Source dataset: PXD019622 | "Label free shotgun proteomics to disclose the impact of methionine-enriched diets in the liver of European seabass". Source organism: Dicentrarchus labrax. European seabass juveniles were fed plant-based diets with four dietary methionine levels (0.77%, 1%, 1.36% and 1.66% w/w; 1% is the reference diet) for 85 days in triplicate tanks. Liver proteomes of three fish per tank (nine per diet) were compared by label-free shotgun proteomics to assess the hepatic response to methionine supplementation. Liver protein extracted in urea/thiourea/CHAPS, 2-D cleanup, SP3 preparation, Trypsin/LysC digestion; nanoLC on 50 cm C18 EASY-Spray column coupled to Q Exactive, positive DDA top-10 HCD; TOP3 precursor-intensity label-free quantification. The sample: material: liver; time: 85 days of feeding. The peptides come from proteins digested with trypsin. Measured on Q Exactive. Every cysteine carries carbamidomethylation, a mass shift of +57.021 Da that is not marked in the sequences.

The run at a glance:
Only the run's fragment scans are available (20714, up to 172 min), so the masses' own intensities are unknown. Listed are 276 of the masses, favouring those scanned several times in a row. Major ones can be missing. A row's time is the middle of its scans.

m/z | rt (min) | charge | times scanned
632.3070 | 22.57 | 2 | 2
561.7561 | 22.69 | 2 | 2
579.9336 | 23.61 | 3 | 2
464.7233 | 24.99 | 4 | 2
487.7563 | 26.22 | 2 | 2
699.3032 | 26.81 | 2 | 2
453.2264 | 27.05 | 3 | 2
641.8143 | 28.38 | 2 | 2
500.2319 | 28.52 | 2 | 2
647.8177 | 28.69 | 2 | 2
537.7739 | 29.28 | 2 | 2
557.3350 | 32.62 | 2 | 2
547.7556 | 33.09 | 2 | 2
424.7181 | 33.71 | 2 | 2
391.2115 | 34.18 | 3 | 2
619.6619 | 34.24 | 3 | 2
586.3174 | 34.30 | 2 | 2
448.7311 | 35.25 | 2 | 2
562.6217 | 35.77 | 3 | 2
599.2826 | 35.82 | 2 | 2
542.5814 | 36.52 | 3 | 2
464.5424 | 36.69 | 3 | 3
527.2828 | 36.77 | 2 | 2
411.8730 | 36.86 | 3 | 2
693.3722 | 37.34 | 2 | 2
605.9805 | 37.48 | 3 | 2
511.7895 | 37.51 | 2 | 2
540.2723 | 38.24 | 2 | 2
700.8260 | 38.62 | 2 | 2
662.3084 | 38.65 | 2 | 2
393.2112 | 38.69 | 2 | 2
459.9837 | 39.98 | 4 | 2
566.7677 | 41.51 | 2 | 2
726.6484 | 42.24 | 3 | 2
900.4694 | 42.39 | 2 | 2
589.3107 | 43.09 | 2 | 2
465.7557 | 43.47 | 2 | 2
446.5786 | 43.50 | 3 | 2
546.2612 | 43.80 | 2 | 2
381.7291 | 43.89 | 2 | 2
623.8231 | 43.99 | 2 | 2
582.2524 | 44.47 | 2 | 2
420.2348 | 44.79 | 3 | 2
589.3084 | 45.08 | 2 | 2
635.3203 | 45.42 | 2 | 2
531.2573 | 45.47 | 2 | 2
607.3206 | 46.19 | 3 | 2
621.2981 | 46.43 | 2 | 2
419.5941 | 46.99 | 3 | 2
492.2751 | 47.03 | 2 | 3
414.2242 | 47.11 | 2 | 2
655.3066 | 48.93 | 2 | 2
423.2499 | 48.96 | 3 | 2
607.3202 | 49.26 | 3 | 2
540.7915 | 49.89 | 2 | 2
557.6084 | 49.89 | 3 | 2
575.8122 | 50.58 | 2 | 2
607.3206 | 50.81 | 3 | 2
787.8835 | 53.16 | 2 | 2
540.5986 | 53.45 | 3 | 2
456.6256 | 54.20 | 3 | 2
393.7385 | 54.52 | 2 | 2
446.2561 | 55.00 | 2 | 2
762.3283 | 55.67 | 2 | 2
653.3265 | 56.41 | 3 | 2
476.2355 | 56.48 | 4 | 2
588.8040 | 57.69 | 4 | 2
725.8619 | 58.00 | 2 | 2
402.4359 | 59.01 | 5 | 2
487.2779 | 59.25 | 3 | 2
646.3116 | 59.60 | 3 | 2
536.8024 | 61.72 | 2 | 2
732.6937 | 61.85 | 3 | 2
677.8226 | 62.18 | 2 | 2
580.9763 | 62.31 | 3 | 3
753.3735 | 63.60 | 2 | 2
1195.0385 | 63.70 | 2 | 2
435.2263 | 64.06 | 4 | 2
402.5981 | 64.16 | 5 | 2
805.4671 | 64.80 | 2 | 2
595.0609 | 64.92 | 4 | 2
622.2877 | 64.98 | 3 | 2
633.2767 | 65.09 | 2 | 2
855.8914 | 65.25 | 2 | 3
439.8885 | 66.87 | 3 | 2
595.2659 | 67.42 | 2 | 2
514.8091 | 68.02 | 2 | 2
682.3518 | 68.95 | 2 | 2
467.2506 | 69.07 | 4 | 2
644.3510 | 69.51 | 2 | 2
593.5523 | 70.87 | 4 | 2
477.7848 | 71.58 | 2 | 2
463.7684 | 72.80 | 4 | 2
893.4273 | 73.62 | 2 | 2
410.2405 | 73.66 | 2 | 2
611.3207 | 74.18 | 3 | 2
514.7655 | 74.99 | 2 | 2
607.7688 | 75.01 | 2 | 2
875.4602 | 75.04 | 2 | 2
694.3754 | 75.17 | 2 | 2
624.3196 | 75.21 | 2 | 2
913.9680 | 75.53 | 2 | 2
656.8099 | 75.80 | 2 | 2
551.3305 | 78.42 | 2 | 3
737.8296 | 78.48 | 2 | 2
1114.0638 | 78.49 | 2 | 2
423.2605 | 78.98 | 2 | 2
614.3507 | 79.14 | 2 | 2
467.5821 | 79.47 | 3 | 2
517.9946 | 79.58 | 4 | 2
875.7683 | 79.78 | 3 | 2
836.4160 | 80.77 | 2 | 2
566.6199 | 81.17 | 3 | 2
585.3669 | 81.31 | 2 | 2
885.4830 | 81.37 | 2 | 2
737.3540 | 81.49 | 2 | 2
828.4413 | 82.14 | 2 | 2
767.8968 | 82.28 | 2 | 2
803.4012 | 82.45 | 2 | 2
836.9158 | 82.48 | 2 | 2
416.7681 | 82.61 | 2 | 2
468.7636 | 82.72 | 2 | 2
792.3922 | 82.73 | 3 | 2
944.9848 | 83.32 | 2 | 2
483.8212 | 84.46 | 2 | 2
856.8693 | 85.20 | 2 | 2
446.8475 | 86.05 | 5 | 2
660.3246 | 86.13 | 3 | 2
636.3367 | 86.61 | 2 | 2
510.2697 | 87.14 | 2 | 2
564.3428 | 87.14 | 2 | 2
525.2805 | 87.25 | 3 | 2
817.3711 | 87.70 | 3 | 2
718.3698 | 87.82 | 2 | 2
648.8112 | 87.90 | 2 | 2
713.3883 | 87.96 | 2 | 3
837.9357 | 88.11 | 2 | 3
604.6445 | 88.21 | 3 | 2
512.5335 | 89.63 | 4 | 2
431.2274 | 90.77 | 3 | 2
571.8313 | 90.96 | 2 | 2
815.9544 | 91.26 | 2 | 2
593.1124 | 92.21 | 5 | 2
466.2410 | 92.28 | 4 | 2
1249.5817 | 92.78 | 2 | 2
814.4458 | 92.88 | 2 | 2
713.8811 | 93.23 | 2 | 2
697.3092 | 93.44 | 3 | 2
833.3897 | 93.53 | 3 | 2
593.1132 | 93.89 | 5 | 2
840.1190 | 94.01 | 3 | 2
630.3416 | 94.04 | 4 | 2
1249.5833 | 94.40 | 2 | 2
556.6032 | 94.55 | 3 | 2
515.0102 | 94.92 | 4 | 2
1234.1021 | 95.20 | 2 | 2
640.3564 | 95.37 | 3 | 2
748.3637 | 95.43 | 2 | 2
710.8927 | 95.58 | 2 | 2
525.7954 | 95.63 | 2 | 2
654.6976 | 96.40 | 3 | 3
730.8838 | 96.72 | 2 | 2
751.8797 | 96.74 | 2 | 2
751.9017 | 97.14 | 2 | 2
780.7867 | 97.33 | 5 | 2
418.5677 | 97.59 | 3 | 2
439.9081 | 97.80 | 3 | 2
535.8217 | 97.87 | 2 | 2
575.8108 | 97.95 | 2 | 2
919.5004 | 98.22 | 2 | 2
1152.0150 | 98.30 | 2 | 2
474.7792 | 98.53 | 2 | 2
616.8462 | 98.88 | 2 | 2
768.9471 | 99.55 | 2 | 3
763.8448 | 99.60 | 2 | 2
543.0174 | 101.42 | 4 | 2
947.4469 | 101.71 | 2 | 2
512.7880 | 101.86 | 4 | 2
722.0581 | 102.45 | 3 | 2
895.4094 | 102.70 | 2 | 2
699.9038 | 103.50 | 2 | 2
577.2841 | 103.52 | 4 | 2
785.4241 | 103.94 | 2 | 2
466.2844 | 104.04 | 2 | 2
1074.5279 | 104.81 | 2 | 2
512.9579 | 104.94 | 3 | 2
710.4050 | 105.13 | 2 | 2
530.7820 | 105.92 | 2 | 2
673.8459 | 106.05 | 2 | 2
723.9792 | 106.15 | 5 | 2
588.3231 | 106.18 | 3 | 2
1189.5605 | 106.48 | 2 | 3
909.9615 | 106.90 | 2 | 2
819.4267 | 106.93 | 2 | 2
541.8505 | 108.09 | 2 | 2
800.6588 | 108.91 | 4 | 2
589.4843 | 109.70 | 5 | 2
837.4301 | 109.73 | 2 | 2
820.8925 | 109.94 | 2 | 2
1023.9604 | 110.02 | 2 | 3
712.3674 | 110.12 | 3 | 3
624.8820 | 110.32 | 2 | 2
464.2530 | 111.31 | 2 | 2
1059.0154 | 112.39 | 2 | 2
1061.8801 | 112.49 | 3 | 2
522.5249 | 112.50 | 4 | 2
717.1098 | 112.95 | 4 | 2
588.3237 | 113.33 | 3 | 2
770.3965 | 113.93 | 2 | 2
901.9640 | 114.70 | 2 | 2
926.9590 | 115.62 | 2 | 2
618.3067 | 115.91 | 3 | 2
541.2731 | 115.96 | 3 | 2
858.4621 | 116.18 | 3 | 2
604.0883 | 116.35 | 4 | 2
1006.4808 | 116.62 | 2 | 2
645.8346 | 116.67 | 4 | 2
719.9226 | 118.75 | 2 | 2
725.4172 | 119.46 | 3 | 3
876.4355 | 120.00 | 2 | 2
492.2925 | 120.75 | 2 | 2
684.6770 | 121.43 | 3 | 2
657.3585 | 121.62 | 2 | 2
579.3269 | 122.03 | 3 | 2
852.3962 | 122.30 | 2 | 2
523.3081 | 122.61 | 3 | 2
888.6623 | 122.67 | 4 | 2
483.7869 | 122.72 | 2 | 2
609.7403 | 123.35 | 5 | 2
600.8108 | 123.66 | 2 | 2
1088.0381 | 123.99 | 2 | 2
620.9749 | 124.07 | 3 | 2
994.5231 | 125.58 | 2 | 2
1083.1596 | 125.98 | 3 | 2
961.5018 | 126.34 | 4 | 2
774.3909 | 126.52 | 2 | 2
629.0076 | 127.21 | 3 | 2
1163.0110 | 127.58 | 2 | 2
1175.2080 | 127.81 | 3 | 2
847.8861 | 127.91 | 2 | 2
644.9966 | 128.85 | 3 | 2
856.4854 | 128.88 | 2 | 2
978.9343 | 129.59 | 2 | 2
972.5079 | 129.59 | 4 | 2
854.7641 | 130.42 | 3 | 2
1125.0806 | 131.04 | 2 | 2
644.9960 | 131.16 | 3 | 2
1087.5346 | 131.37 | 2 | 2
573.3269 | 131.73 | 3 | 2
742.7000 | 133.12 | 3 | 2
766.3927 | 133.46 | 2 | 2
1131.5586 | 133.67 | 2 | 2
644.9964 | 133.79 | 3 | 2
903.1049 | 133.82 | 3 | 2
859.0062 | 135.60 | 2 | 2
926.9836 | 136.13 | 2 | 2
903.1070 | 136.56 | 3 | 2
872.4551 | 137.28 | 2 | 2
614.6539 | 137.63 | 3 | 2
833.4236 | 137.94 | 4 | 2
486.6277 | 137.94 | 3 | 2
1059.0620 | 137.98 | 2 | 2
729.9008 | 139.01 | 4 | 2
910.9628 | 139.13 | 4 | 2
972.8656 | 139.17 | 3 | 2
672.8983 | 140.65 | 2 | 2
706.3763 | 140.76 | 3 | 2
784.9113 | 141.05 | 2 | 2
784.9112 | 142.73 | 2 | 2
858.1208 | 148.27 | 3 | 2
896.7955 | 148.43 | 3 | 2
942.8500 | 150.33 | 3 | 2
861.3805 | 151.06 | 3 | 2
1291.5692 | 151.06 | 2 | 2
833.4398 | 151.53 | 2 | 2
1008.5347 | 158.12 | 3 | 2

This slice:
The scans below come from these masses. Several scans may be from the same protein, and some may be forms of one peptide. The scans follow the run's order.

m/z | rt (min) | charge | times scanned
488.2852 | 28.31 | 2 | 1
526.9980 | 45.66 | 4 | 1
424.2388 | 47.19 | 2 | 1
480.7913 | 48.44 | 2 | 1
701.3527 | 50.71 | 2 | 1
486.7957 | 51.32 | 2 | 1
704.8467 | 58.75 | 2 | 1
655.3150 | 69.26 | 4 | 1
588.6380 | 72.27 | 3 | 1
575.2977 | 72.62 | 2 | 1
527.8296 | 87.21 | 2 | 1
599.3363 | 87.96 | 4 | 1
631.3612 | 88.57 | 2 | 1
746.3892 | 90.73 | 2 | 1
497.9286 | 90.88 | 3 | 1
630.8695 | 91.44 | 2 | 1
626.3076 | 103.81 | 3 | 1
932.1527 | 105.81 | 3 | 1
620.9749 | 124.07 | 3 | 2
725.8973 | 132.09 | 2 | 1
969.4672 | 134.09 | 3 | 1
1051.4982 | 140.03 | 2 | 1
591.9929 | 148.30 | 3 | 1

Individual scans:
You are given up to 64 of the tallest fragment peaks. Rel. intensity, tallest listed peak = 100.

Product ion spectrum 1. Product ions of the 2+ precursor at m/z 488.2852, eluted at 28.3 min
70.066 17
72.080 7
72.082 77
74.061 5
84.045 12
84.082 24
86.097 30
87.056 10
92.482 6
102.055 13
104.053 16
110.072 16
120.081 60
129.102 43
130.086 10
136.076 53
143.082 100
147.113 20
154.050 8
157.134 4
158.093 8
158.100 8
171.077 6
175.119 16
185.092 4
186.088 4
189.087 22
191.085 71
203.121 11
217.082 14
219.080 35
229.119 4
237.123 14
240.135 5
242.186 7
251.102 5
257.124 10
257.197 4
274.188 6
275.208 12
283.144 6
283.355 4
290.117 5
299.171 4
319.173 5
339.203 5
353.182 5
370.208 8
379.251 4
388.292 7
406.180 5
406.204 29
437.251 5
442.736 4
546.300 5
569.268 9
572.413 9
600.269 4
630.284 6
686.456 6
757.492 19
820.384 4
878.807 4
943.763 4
Likeliest peptide: SMANALLKK, probability 0.99
Fragment assignments:
191.085	a2
129.102	y1-H2O
219.080	b2
86.097	Imm-L/I
84.082	Imm-K-NH3
147.113	y1
757.492	y7
104.053	Imm-M
275.208	y2
257.124	int ANA
87.056	Imm-N
130.086	y1-NH3
572.413	y5
370.208	int ANAL
388.292	y3
686.456	y6
290.117	b3
299.171	int NAL
379.251	y7 2+
257.197	y2-H2O

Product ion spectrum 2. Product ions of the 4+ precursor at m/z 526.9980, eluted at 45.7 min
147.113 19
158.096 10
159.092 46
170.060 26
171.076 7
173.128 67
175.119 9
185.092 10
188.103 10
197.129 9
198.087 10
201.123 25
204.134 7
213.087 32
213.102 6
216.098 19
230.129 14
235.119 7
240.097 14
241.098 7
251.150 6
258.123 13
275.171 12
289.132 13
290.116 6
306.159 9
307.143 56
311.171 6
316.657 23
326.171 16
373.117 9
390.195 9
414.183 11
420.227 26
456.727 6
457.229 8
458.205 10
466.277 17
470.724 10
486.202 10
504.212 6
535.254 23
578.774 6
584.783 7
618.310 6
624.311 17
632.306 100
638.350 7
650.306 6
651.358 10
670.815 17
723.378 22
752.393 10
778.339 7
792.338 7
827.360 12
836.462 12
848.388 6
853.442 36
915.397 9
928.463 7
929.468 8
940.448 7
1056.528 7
Likeliest peptide: WATNPHHLVEQCPDICK, probability 0.99
Fragment assignments:
632.306	y5
307.143	y2
159.092	Imm-W
420.227	y3
535.254	y4
316.657	y5 2+
147.113	y1
326.171	int PDI
230.129	a2
258.123	b2
289.132	y2-H2O
827.360	b7-NH3
414.183	b7-NH3 2+
470.724	b8-NH3 2+
486.202	int CPDI
373.117	int CPD
940.448	b8-NH3
1056.528	b9
792.338	y6
584.783	b10-NH3 2+
290.116	y2-NH3

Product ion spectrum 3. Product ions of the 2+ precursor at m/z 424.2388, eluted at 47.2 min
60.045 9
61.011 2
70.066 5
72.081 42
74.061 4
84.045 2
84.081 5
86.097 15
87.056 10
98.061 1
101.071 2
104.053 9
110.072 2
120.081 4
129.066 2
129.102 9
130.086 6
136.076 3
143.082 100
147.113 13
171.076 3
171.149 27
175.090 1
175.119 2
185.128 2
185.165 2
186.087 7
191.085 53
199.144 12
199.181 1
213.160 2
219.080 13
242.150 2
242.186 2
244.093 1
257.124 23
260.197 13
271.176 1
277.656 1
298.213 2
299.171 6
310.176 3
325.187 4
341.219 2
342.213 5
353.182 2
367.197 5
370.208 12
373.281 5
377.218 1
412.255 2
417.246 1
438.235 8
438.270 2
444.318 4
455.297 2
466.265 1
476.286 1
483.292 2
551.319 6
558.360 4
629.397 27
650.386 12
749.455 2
Compared with scan 1, this peptide measures about 128.09 Da lighter. Recurring here: that scan's b2 and y1. Shifted by that mass: scan 1's y3 to 260.197 (y2 here), y5 to 444.318 (y4 here), y6 to 558.360 (y5 here), y7 to 629.397 (y6 here).
Likeliest peptide: SMANALLK, probability 0.99
Fragment assignments:
191.085	a2
629.397	y6
257.124	int ANA
86.097	Imm-L/I
147.113	y1
219.080	b2
260.197	y2
370.208	int ANAL
87.056	Imm-N
60.045	a1
104.053	Imm-M
129.102	y1-H2O
130.086	y1-NH3
299.171	int NAL
373.281	y3
84.081	Imm-K-NH3
558.360	y5
444.318	y4
242.186	y2-H2O
298.213	int ALL
412.255	int NALL

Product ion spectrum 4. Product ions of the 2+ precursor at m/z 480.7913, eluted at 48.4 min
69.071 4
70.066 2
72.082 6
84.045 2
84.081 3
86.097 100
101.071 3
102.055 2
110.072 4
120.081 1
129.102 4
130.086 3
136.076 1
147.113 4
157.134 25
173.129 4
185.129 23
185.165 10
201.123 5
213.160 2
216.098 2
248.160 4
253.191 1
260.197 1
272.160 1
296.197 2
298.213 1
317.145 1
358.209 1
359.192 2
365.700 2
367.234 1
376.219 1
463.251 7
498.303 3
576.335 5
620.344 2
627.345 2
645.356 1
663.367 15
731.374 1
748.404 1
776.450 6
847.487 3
Likeliest peptide: IAISLSQTK, probability 0.99
Fragment assignments:
86.097	Imm-L/I
157.134	a2
185.129	b2
663.367	y6
463.251	y4
776.450	y7
201.123	int IS
576.335	y5
147.113	y1
129.102	y1-H2O
248.160	y2
173.129	int IS-CO
84.081	Imm-K-NH3
101.071	Imm-Q
130.086	y1-NH3
847.487	y8
84.045	Imm-Q-NH3
216.098	int SQ
359.192	y3-NH3
358.209	y3-H2O
376.219	y3
645.356	y6-H2O
317.145	int SQT
367.234	b4-H2O
272.160	int AIS
298.213	b3

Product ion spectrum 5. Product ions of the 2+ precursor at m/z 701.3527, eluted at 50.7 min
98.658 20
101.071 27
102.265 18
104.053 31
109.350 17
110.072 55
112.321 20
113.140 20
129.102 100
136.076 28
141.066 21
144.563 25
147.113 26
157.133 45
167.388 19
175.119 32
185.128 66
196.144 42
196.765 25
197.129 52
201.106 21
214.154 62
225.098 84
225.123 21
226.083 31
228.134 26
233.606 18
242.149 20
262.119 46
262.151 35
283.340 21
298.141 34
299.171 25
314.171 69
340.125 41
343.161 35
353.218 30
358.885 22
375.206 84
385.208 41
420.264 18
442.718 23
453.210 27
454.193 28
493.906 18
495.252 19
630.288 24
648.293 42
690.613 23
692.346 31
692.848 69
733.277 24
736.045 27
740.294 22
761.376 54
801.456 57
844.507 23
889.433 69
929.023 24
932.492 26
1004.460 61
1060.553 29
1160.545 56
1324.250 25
Likeliest peptide: QLGVDGAIQEESR, probability 0.99
Fragment assignments:
889.433	y8
214.154	a2
1004.460	y9
1160.545	y11
761.376	y6
648.293	y5
385.208	int LGVD
262.151	y2
343.161	int VDGA
175.119	y1
692.346	p-H2O 2+
101.071	a1
299.171	b3
630.288	y5-H2O
225.123	b2-NH3
242.149	b2
495.252	b5-H2O

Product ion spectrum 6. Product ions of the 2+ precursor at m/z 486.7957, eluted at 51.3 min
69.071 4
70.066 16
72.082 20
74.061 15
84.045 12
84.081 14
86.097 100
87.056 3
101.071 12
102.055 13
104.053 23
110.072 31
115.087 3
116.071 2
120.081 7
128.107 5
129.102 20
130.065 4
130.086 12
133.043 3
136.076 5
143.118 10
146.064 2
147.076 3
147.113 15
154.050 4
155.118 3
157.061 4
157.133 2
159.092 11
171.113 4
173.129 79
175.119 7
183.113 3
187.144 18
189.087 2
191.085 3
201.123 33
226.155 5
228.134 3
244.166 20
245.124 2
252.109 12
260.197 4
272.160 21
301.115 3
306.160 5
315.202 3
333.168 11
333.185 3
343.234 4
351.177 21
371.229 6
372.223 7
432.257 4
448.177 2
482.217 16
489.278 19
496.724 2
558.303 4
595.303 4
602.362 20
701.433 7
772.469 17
Likeliest peptide: TVAVIGGISR, probability 0.99
Fragment assignments:
86.097	Imm-L/I
173.129	a2
201.123	b2
272.160	b3
244.166	a3
72.082	Imm-V
602.362	y6
489.278	y5
772.469	y8
74.061	a1
143.118	int VA-CO
701.433	y7
175.119	y1
371.229	b4
432.257	y4
343.234	a4
171.113	int VA
183.113	b2-H2O
228.134	int IGG
245.124	y2-NH3

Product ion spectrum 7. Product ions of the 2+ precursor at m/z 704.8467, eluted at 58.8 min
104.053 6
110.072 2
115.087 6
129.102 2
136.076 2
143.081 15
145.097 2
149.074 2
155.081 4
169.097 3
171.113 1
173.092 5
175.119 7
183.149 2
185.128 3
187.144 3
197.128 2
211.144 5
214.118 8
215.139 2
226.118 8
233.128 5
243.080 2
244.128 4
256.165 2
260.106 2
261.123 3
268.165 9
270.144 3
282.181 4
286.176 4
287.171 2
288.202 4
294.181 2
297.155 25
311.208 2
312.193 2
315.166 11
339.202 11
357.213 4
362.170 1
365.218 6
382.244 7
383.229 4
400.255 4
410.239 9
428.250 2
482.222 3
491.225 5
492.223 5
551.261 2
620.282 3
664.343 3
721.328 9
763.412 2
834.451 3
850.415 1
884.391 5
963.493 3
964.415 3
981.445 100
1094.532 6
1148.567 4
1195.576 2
Likeliest peptide: AAATLPYTQGMER, probability 0.99
Fragment assignments:
981.445	y8
297.155	b4-H2O
143.081	b2
315.166	b4
410.239	b5-H2O
721.328	y6
268.165	int ATL-H2O
226.118	int AAT-H2O
214.118	b3
175.119	y1
115.087	a2
1094.532	y9
104.053	Imm-M
884.391	y7
211.144	int LP
492.223	y4
233.128	int PY-CO
173.092	int AT
491.225	y8 2+
357.213	int AATL
383.229	int ATLP
155.081	int AT-H2O
286.176	int ATL
244.128	int AAT
400.255	a5
964.415	y8-NH3
620.282	y5
261.123	int PY
482.222	y8-H2O 2+
187.144	int TL-CO
428.250	b5
136.076	Imm-Y
183.149	int LP-CO
197.128	int TL-H2O
215.139	int TL
312.193	int TLP
294.181	int TLP-H2O
145.097	int AT-CO
287.171	a4
1195.576	y10
362.170	int PYT

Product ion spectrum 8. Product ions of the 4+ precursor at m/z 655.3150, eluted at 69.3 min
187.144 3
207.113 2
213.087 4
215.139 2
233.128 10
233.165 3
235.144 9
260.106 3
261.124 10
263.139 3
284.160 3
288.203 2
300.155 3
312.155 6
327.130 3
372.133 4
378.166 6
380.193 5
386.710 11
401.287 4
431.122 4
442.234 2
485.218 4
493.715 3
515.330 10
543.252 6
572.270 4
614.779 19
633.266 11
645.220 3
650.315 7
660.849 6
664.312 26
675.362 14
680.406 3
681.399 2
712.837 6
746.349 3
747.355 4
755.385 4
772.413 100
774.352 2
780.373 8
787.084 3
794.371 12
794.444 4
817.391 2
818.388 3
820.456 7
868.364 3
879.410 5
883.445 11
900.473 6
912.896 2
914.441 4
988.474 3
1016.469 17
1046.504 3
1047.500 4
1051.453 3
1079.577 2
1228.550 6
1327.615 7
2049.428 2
Likeliest peptide: LEHYHQAHPDVPYMQPCNLLR, probability 0.99
Fragment assignments:
772.413	y6
664.312	b11 2+
614.779	b10 2+
1016.469	b8
675.362	y5
794.371	b13 2+
883.445	y7-NH3
386.710	y6 2+
233.128	int PY-CO
515.330	y4
261.124	int PY
1327.615	b11
543.252	b4
312.155	int PDV
712.837	b12 2+
900.473	y7
1228.550	b10
879.410	b7
380.193	b3
401.287	y3
572.270	int PDVPY
485.218	int PCNL
372.133	int PCN
755.385	y6-NH3
213.087	int PD
988.474	a8
260.106	int MQ
215.139	a2
288.203	y2

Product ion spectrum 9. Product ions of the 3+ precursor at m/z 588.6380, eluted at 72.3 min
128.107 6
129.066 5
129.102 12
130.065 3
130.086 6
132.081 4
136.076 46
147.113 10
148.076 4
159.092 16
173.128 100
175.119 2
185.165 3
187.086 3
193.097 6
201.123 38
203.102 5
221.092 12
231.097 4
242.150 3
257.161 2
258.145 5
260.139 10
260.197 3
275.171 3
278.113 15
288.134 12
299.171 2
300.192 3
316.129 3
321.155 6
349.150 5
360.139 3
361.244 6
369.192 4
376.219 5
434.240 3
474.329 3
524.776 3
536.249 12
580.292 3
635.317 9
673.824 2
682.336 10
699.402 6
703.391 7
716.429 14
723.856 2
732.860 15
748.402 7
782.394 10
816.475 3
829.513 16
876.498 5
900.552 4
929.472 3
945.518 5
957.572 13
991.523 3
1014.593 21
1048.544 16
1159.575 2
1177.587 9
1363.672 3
Likeliest peptide: SLVTWEGDKLVCTQK, probability 0.99
Fragment assignments:
173.128	a2
201.123	b2
1048.544	y9
159.092	Imm-W
732.860	y12 2+
129.102	y1-H2O
288.134	int TW
536.249	y4
260.139	int TW-CO
147.113	y1
682.336	y11 2+
782.394	y13 2+
1177.587	y10
635.317	y5
748.402	y6
130.086	y1-NH3
876.498	y7
258.145	y2-NH3
376.219	y3
316.129	int WE
524.776	y9 2+
991.523	y8
275.171	y2
1363.672	y11
580.292	y10-H2O 2+
300.192	b3
673.824	y11-NH3 2+
257.161	y2-H2O
723.856	y12-H2O 2+
1159.575	y10-H2O
Likely interfering peptide: YGGALQNLTLK, 2+, precursor 589.33. Ions: b2 221.092, y2 260.197, b3 278.113, b4 349.150, y3 361.244, y4 474.329, y6 716.429, y7 829.513, y8 900.552, y9 957.572, y10 1014.593

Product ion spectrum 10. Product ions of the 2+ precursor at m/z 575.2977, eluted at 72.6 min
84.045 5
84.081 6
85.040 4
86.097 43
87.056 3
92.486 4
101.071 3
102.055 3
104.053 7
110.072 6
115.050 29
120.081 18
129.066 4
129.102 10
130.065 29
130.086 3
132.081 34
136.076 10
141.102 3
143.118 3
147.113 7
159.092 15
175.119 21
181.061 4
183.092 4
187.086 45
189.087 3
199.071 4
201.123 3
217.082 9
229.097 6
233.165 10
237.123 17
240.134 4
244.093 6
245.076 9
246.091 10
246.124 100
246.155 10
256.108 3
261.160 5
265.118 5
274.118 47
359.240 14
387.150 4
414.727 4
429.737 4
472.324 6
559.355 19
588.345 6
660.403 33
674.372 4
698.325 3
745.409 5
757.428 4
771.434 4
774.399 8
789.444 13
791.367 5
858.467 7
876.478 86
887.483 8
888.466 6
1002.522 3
Likeliest peptide: SWSETSILAR, probability 0.99
Fragment assignments:
246.124	a2
876.478	y8
274.118	b2
86.097	Imm-L/I
660.403	y6
175.119	y1
559.355	y5
159.092	Imm-W
359.240	y3
789.444	y7
246.155	y2
217.082	int SE
858.467	y8-H2O
472.324	y4
84.045	Imm-E-H2O
199.071	int SE-H2O
771.434	y7-H2O
429.737	y8-H2O 2+
201.123	int SI
102.055	Imm-E
189.087	int TS
256.108	b2-H2O

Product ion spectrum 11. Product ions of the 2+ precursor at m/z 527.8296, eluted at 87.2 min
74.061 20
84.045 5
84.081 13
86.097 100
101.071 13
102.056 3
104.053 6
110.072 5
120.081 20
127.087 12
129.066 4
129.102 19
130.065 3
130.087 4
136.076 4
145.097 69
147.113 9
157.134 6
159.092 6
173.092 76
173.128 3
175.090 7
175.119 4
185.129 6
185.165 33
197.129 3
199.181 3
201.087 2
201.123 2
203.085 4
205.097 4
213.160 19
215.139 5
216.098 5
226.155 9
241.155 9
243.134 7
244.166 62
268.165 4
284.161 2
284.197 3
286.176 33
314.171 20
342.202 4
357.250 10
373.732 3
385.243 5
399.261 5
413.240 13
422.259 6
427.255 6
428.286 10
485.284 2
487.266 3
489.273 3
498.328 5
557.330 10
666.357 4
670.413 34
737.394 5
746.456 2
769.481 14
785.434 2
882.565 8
Likeliest peptide: TALVLEALPK, probability 0.99
Fragment assignments:
86.097	Imm-L/I
173.092	b2
145.097	a2
244.166	y2
670.413	y6
286.176	b3
185.165	int LV-CO
314.171	int LEA
74.061	a1
129.102	y1-H2O
213.160	int LV
769.481	y7
413.240	int VLEA
84.081	Imm-K-NH3
557.330	y5
357.250	y3
428.286	y4
147.113	y1
226.155	y2-H2O
882.565	y8
243.134	int LE
157.134	int AL-CO
185.129	int AL
427.255	int LEAL
215.139	int LE-CO
84.045	Imm-E-H2O
498.328	b5
385.243	b4
342.202	int VLE
130.087	y1-NH3
268.165	b3-H2O
102.056	Imm-E
284.197	int ALV
201.087	int EA

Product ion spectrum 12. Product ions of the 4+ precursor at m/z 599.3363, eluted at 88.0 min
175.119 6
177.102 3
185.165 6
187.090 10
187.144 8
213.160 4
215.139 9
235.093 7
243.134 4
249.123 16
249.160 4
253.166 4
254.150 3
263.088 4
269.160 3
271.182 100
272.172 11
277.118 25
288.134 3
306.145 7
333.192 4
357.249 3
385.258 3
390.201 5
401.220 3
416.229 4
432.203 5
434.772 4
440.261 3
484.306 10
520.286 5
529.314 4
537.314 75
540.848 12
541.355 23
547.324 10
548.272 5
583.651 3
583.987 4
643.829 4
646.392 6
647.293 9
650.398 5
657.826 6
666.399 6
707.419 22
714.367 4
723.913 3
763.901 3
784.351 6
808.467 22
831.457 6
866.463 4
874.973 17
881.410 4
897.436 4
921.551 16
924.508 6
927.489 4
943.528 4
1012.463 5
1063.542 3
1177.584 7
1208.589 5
Likeliest peptide: KGFTLVSGGTDNHLVLVDLRPR, probability 0.99
Fragment assignments:
271.182	y4 2+
541.355	y4
874.973	y16 2+
249.123	int FT
540.848	y9 2+
272.172	y2
484.306	y8 2+
547.324	b5
215.139	int TL
187.144	int TL-CO
1177.584	b12
306.145	int GFT
175.119	y1
185.165	int LV-CO
666.399	y11 2+
831.457	y15 2+
646.392	b6
924.508	y17 2+
657.826	b13 2+
529.314	b5-H2O
714.367	b14 2+
583.987	y16 3+ isotope
866.463	y16-NH3 2+
416.229	b4-H2O
333.192	b3
213.160	int LV
434.772	y7 2+
927.489	b18 2+
583.651	y16 3+
763.901	b15 2+
288.134	int GFT-H2O
1063.542	b11
723.913	y12 2+

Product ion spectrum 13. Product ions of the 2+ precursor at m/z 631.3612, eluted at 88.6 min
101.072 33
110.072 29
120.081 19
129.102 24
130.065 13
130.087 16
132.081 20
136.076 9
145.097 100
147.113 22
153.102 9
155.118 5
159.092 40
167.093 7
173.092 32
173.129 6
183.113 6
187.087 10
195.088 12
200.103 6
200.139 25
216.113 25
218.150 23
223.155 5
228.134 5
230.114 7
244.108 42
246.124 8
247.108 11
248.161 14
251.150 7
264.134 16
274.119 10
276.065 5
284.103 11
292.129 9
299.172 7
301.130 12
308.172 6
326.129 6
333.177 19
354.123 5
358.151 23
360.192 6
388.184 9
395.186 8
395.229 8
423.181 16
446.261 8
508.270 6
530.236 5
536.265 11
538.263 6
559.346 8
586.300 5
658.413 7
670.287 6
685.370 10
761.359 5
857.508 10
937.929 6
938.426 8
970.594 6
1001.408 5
Likeliest peptide: QYIAQVLLN[+0.9840]AK, probability 0.99
Fragment assignments:
101.072	a1
200.139	y2-H2O
129.102	y1-H2O
218.150	y2
147.113	y1
333.177	y3
264.134	a2
130.087	y1-NH3
857.508	y8
274.119	b2-H2O
685.370	b6-H2O
136.076	Imm-Y
388.184	b3-NH3
292.129	b2
559.346	y5
446.261	y4
658.413	y6
299.172	int AQV
970.594	y9
586.300	b5-H2O

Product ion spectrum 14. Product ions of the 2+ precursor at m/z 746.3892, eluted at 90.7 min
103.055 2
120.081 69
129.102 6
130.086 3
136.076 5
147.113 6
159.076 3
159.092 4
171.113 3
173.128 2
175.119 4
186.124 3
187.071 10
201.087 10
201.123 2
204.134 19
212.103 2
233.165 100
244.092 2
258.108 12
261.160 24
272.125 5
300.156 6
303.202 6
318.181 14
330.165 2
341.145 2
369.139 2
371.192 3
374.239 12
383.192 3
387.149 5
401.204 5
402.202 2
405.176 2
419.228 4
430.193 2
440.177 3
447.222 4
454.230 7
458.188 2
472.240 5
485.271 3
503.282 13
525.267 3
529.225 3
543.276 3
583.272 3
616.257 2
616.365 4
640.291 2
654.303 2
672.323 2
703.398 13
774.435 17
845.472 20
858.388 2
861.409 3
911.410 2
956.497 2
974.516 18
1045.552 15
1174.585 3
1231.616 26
Likeliest peptide: FIGEAEAASIEAVGK, probability 0.99
Fragment assignments:
233.165	a2
120.081	Imm-F
1231.616	y13
261.160	b2
845.472	y9
204.134	y2
974.516	y10
774.435	y8
1045.552	y11
318.181	b3
703.398	y7
503.282	y5
258.108	int GEA
374.239	y4
187.071	int GE
201.087	int EA
303.202	y3
300.156	int IGE
147.113	y1
129.102	y1-H2O
272.125	int AEA
401.204	int ASIE
387.149	int GEAE
616.365	y6
419.228	a4
447.222	b4
159.076	int AS
186.124	y2-H2O
485.271	y5-H2O
371.192	int IGEA
130.086	y1-NH3
1174.585	y12
171.113	int IG
201.123	int SI
173.128	int SI-CO
330.165	int SIE
956.497	y10-H2O

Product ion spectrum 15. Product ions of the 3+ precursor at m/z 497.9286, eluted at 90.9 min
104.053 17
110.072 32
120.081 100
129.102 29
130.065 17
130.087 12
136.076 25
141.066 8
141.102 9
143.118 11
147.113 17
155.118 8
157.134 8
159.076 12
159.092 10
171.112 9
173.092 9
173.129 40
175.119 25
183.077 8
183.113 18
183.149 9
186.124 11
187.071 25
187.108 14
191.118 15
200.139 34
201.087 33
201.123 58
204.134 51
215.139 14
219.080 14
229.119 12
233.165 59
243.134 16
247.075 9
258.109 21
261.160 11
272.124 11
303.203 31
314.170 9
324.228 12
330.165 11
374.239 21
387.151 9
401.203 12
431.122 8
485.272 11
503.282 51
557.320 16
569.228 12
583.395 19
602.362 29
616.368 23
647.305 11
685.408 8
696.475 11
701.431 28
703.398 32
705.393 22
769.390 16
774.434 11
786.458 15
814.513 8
Same neutral mass as scan 14, in a different charge state and at about the same time. The peaks in common include that scan's y1, y2, y3, y4, y5, y6, y7 and y8.
Likeliest peptide: FIGEAEAASIEAVGK, probability 0.99
Fragment assignments:
120.081	Imm-F
233.165	a2
204.134	y2
503.282	y5
703.398	y7
303.203	y3
129.102	y1-H2O
616.368	y6
374.239	y4
258.109	int GEA
147.113	y1
187.108	y2-NH3
130.087	y1-NH3
401.203	int ASIE
330.165	int SIE
272.124	int AEA
186.124	y2-H2O
647.305	b6
774.434	y8
261.160	b2
485.272	y5-H2O
387.151	int GEAE
314.170	int IEA

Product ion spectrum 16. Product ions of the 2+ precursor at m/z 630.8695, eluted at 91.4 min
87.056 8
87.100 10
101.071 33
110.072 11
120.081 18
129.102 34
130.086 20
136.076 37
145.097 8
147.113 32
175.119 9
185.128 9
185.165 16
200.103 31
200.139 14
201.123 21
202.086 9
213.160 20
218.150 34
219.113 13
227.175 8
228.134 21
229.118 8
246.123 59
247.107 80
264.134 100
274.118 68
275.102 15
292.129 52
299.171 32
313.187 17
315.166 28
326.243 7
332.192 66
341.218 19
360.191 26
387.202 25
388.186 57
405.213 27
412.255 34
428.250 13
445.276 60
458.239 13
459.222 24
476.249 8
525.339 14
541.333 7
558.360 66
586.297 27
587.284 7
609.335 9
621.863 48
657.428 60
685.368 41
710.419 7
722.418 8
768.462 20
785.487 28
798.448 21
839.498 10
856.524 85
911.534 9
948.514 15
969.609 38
Compared with scan 13, the neutral mass is about 0.98 Da lighter. The peaks in common include that scan's b2, y1 and y2. Shifted by that mass: that scan's y3 to 332.192, y4 to 445.276, y5 to 558.360, y6 to 657.428, y8 to 856.524.
Likeliest peptide: QYIAQVLLNAK, probability 0.99
Fragment assignments:
264.134	a2
856.524	y8
274.118	b2-H2O
332.192	y3
558.360	y5
445.276	y4
657.428	y6
388.186	b3-NH3
292.129	b2
621.863	p-H2O 2+
685.368	b6-H2O
969.609	y9
136.076	Imm-Y
412.255	int IAQV
129.102	y1-H2O
218.150	y2
101.071	a1
299.171	int AQV
147.113	y1
200.103	int AQ
315.166	y3-NH3
785.487	y7
405.213	b3
586.297	b5-H2O
387.202	b3-H2O
459.222	b4-NH3
798.448	b7-H2O
201.123	y2-NH3
228.134	int QV
768.462	y7-NH3
213.160	int VL
130.086	y1-NH3
341.218	int QVL
313.187	int IAQ
185.165	int VL-CO
275.102	b2-NH3
200.139	y2-H2O
458.239	b4-H2O
428.250	y4-NH3
839.498	y8-NH3
911.534	b8-H2O
185.128	int IA
87.056	Imm-N
476.249	b4
227.175	int LL
541.333	y5-NH3
326.243	int VLL
587.284	b5-NH3

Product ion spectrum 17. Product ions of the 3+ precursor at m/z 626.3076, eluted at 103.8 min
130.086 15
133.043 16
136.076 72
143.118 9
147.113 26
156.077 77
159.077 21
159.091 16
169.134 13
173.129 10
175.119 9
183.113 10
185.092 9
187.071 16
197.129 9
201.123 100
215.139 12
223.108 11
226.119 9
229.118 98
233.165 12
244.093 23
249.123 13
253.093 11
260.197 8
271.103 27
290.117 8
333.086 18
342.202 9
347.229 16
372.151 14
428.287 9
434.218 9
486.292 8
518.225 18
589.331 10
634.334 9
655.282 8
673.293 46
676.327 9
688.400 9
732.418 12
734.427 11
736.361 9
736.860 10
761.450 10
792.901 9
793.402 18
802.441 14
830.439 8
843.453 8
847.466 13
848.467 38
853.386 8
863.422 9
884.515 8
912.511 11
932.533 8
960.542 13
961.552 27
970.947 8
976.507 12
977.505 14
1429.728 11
Likeliest peptide: VELFARPFPM[+15.9949]PGFTDH, probability 0.90
Fragment assignments:
201.123	a2
229.118	b2
156.077	y1
673.293	y6
271.103	y2
518.225	int PGFTD
372.151	y3
253.093	y2-H2O
342.202	b3
655.282	y6-H2O
853.386	y8-CH4SO

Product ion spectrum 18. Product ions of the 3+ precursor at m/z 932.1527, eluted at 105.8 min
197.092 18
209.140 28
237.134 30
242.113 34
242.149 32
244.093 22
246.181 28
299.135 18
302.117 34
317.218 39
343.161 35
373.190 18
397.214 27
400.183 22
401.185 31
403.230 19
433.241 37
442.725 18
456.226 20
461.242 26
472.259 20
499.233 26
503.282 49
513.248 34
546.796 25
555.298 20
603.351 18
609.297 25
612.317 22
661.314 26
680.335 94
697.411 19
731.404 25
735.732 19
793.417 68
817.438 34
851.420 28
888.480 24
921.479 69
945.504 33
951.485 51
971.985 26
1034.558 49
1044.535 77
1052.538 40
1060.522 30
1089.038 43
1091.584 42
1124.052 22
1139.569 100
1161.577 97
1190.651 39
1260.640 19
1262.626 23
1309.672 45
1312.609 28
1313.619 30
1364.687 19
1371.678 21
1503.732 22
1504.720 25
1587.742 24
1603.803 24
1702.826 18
Likeliest peptide: HVTAAEALQLGVVDQVTDQNTVDAAVK isolated at M+2, probability 0.98
Fragment assignments:
1161.577	y11
680.335	b7
921.479	b9
793.417	b8
503.282	y5
1034.558	b10
1091.584	b11
1190.651	b12
317.218	y3
343.161	int VDQ
817.438	y8
945.504	y9
242.149	int LQ
1060.522	y10
237.134	b2
246.181	y2
209.140	a2
397.214	b8 2+
461.242	b9 2+
609.297	b6
244.093	int DQ
1503.732	y14
1371.678	y13-NH3
1260.640	y12

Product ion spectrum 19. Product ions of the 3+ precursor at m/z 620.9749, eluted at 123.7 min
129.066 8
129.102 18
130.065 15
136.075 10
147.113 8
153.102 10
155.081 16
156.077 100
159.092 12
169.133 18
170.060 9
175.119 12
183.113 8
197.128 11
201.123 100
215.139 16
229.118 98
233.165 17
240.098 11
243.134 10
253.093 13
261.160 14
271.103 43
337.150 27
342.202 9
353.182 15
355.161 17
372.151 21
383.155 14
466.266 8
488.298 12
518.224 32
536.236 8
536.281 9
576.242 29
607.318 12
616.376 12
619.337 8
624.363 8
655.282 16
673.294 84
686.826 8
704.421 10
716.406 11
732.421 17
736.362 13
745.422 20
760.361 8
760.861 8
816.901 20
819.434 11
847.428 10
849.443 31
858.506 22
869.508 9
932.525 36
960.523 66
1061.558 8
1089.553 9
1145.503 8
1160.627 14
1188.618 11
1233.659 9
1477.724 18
Compared with scan 17, this peptide measures about 16.00 Da lighter. The peaks in common include that scan's b2, b3, y1, y2, y3 and y6.
Likeliest peptide: VELFARPFPMPGFTDH, probability 0.99
Fragment assignments:
201.123	a2
156.077	y1
229.118	b2
673.294	y6
960.523	b8
271.103	y2
518.224	int PGFTD
576.242	y5
337.150	y6 2+
372.151	y3
816.901	y14 2+
233.165	int LF-CO
215.139	int EL-CO
155.081	int PG
655.282	y6-H2O
1160.627	a10
261.160	int LF
253.093	y2-H2O
488.298	int LFAR
716.406	b6
1188.618	b10
243.134	int EL
342.202	b3
760.861	y13 2+ isotope
1145.503	y10
686.826	y12 2+
760.361	y13 2+

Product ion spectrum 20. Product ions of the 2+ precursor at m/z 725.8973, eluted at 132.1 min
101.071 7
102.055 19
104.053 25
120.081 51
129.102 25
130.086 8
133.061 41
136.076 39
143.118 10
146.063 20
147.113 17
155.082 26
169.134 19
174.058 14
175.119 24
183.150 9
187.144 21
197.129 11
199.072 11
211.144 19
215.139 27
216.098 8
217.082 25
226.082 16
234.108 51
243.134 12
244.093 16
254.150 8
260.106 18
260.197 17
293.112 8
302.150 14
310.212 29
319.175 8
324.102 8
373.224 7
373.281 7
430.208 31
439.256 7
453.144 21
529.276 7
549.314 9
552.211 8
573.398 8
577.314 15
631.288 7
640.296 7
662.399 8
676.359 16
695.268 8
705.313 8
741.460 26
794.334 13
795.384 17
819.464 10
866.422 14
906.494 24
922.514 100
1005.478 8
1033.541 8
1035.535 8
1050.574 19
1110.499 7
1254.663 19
Likeliest peptide: VPGFQPYLNFLR, probability 0.99
Fragment assignments:
922.514	y7
120.081	Imm-F
136.076	Imm-Y
430.208	int PGFQ
175.119	y1
1254.663	y10
1050.574	y8
169.134	a2
676.359	y11 2+
302.150	int PGF
197.129	b2
549.314	y4
662.399	y5
254.150	b3
1033.541	y8-NH3
529.276	b5
101.071	Imm-Q

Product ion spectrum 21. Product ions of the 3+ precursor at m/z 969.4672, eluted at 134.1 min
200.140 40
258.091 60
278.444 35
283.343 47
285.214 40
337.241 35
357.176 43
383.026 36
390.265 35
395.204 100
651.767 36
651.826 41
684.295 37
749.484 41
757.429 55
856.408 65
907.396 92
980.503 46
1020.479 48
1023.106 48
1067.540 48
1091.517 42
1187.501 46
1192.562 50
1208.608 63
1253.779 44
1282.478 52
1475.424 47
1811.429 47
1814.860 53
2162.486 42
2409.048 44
Likeliest peptide: TILFGRYELDTWYHSPYPEEYAR, probability 0.20; or GGVGGGSGGGGGDAGDRVCGSLARGRPHGGVGR, probability 0.05
More than one sequence is compatible with the scan.
Fragment assignments (top candidate):
907.396	y14 2+
1208.608	b10
980.503	b8

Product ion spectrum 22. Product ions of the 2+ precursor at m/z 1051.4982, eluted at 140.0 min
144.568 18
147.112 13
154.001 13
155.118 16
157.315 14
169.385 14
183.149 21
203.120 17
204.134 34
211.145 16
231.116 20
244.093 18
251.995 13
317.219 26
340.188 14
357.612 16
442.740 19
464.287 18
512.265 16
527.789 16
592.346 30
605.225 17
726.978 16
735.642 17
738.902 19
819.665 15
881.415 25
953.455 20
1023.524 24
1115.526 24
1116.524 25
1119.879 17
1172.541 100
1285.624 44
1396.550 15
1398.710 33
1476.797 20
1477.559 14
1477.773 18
Likeliest peptide: VMTENELLGYACEQFLGK, probability 0.99
Fragment assignments:
1172.541	y10
1285.624	y11
204.134	y2
1398.710	y12
592.346	y5
317.219	y3
881.415	y7
1116.524	y9 isotope
1115.526	y9
231.116	b2
464.287	y4
244.093	int EN
203.120	a2
147.112	y1

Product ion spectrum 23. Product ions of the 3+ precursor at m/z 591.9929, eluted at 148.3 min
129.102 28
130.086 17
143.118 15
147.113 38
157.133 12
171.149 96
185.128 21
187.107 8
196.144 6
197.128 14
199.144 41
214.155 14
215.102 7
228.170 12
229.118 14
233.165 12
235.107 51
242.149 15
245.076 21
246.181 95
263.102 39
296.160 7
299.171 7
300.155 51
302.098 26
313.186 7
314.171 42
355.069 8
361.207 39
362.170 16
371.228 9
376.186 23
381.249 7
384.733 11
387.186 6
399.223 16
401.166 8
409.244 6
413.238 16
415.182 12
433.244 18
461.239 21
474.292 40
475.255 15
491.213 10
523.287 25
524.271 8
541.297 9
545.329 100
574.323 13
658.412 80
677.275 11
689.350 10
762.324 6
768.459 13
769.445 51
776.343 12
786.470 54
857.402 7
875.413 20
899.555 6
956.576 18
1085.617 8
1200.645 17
Likeliest peptide: VVDFIDEGIQIALDVK, probability 0.99
Fragment assignments:
545.329	y5
171.149	a2
246.181	y2
658.412	y6
786.470	y7
300.155	int EGI
235.107	int DF-CO
769.445	y7-NH3
314.171	b3
199.144	b2
474.292	y4
263.102	int DF
361.207	y3
147.113	y1
129.102	y1-H2O
302.098	int DEG
376.186	int DFI
461.239	b4
185.128	int IA
245.076	int DE
875.413	b8
956.576	y9
433.244	a4
1200.645	y11
130.086	y1-NH3
399.223	int ALDV
362.170	int VDF
413.238	int IALD
475.255	int VDFI
242.149	int IQ
229.118	int ID
214.155	int IQ-CO
768.459	y7-H2O
574.323	b5
157.133	int IA-CO
415.182	int IDEG
228.170	y2-H2O
384.733	y7-H2O 2+
689.350	b6
491.213	int DFID
187.107	int VD-CO
1085.617	y10
296.160	b3-H2O
215.102	int VD
313.186	int QIA
857.402	b8-H2O
299.171	int GIQ
899.555	y8

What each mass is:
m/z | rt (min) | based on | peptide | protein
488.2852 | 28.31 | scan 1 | SMANALLKK | glycine hydroxymethyltransferase (A0A8C4H6A7)
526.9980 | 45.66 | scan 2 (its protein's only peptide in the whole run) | WATNPHHLVEQCPDICK | SYPL1 (rests on one peptide)
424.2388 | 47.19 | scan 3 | SMANALLK | glycine hydroxymethyltransferase (A0A8C4H6A7)
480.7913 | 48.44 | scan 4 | IAISLSQTK | Cellular retinoic acid-binding protein 1 (A0A8C4E8R6)
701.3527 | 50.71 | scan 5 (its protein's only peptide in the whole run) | QLGVDGAIQEESR | Lysosomal dipeptide transporter MFSD1 (A0A8C4GMR8) (rests on one peptide)
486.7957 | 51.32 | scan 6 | TVAVIGGISR | ddx23
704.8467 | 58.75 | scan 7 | AAATLPYTQGMER | ehhadh
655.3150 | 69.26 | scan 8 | LEHYHQAHPDVPYMQPCNLLR | ehhadh
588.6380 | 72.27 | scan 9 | SLVTWEGDKLVCTQK | Cellular retinoic acid-binding protein 1 (A0A8C4E8R6)
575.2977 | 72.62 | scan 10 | SWSETSILAR | Methylmalonate-semialdehyde/malonate-semialdehyde dehydrogenase [acylating], mitochondrial (A0A8C4EXU7)
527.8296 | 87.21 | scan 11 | TALVLEALPK | Flotillin (A0A8P4KI06)
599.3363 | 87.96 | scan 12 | KGFTLVSGGTDNHLVLVDLRPR | glycine hydroxymethyltransferase (A0A8C4H6A7)
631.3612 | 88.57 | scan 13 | QYIAQVLLN[+0.9840]AK | glycine hydroxymethyltransferase (A0A8C4H6A7)
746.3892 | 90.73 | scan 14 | FIGEAEAASIEAVGK | Flotillin (A0A8P4KI06)
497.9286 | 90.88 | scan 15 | FIGEAEAASIEAVGK | Flotillin (A0A8P4KI06)
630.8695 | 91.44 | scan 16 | QYIAQVLLNAK | glycine hydroxymethyltransferase (A0A8C4H6A7)
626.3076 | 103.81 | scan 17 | VELFARPFPM[+15.9949]PGFTDH | glycine hydroxymethyltransferase (A0A8C4H6A7)
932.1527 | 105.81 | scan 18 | HVTAAEALQLGVVDQVTDQNTVDAAVK isolated at M+2 | ehhadh
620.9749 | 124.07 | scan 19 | VELFARPFPMPGFTDH | glycine hydroxymethyltransferase (A0A8C4H6A7)
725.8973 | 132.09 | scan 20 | VPGFQPYLNFLR | nup205
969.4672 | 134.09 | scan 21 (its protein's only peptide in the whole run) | TILFGRYELDTWYHSPYPEEYAR (only a guess) | kat7b, if the peptide is right (rests on one peptide)
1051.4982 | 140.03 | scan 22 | VMTENELLGYACEQFLGK | Flotillin (A0A8P4KI06)
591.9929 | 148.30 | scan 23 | VVDFIDEGIQIALDVK | glycine hydroxymethyltransferase (A0A8C4H6A7)

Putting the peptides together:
- Scans 1, 3, 12, 13, 16, 17, 19 and 23: 6 peptides of glycine hydroxymethyltransferase (LOC127377667, A0A8C4H6A7). These scans cover residues 347-387, 442-457 and 487-502 of its 502 residues.
- Scans 4 and 9: 2 peptides of Cellular retinoic acid-binding protein 1 (A0A8C4E8R6). These scans cover residues 33-41 and 85-99 of its 135 residues.
- Scans 7, 8 and 18: 3 peptides of Peroxisomal bifunctional enzyme (ehhadh, A0A8C4NT06). These scans cover residues 156-182, 238-250 and 675-695 of its 719 residues.
- Scans 11, 14, 15 and 22: 3 peptides of Flotillin (LOC127363465, A0A8P4KI06). These scans cover residues 122-139, 364-378 and 400-409 of its 475 residues.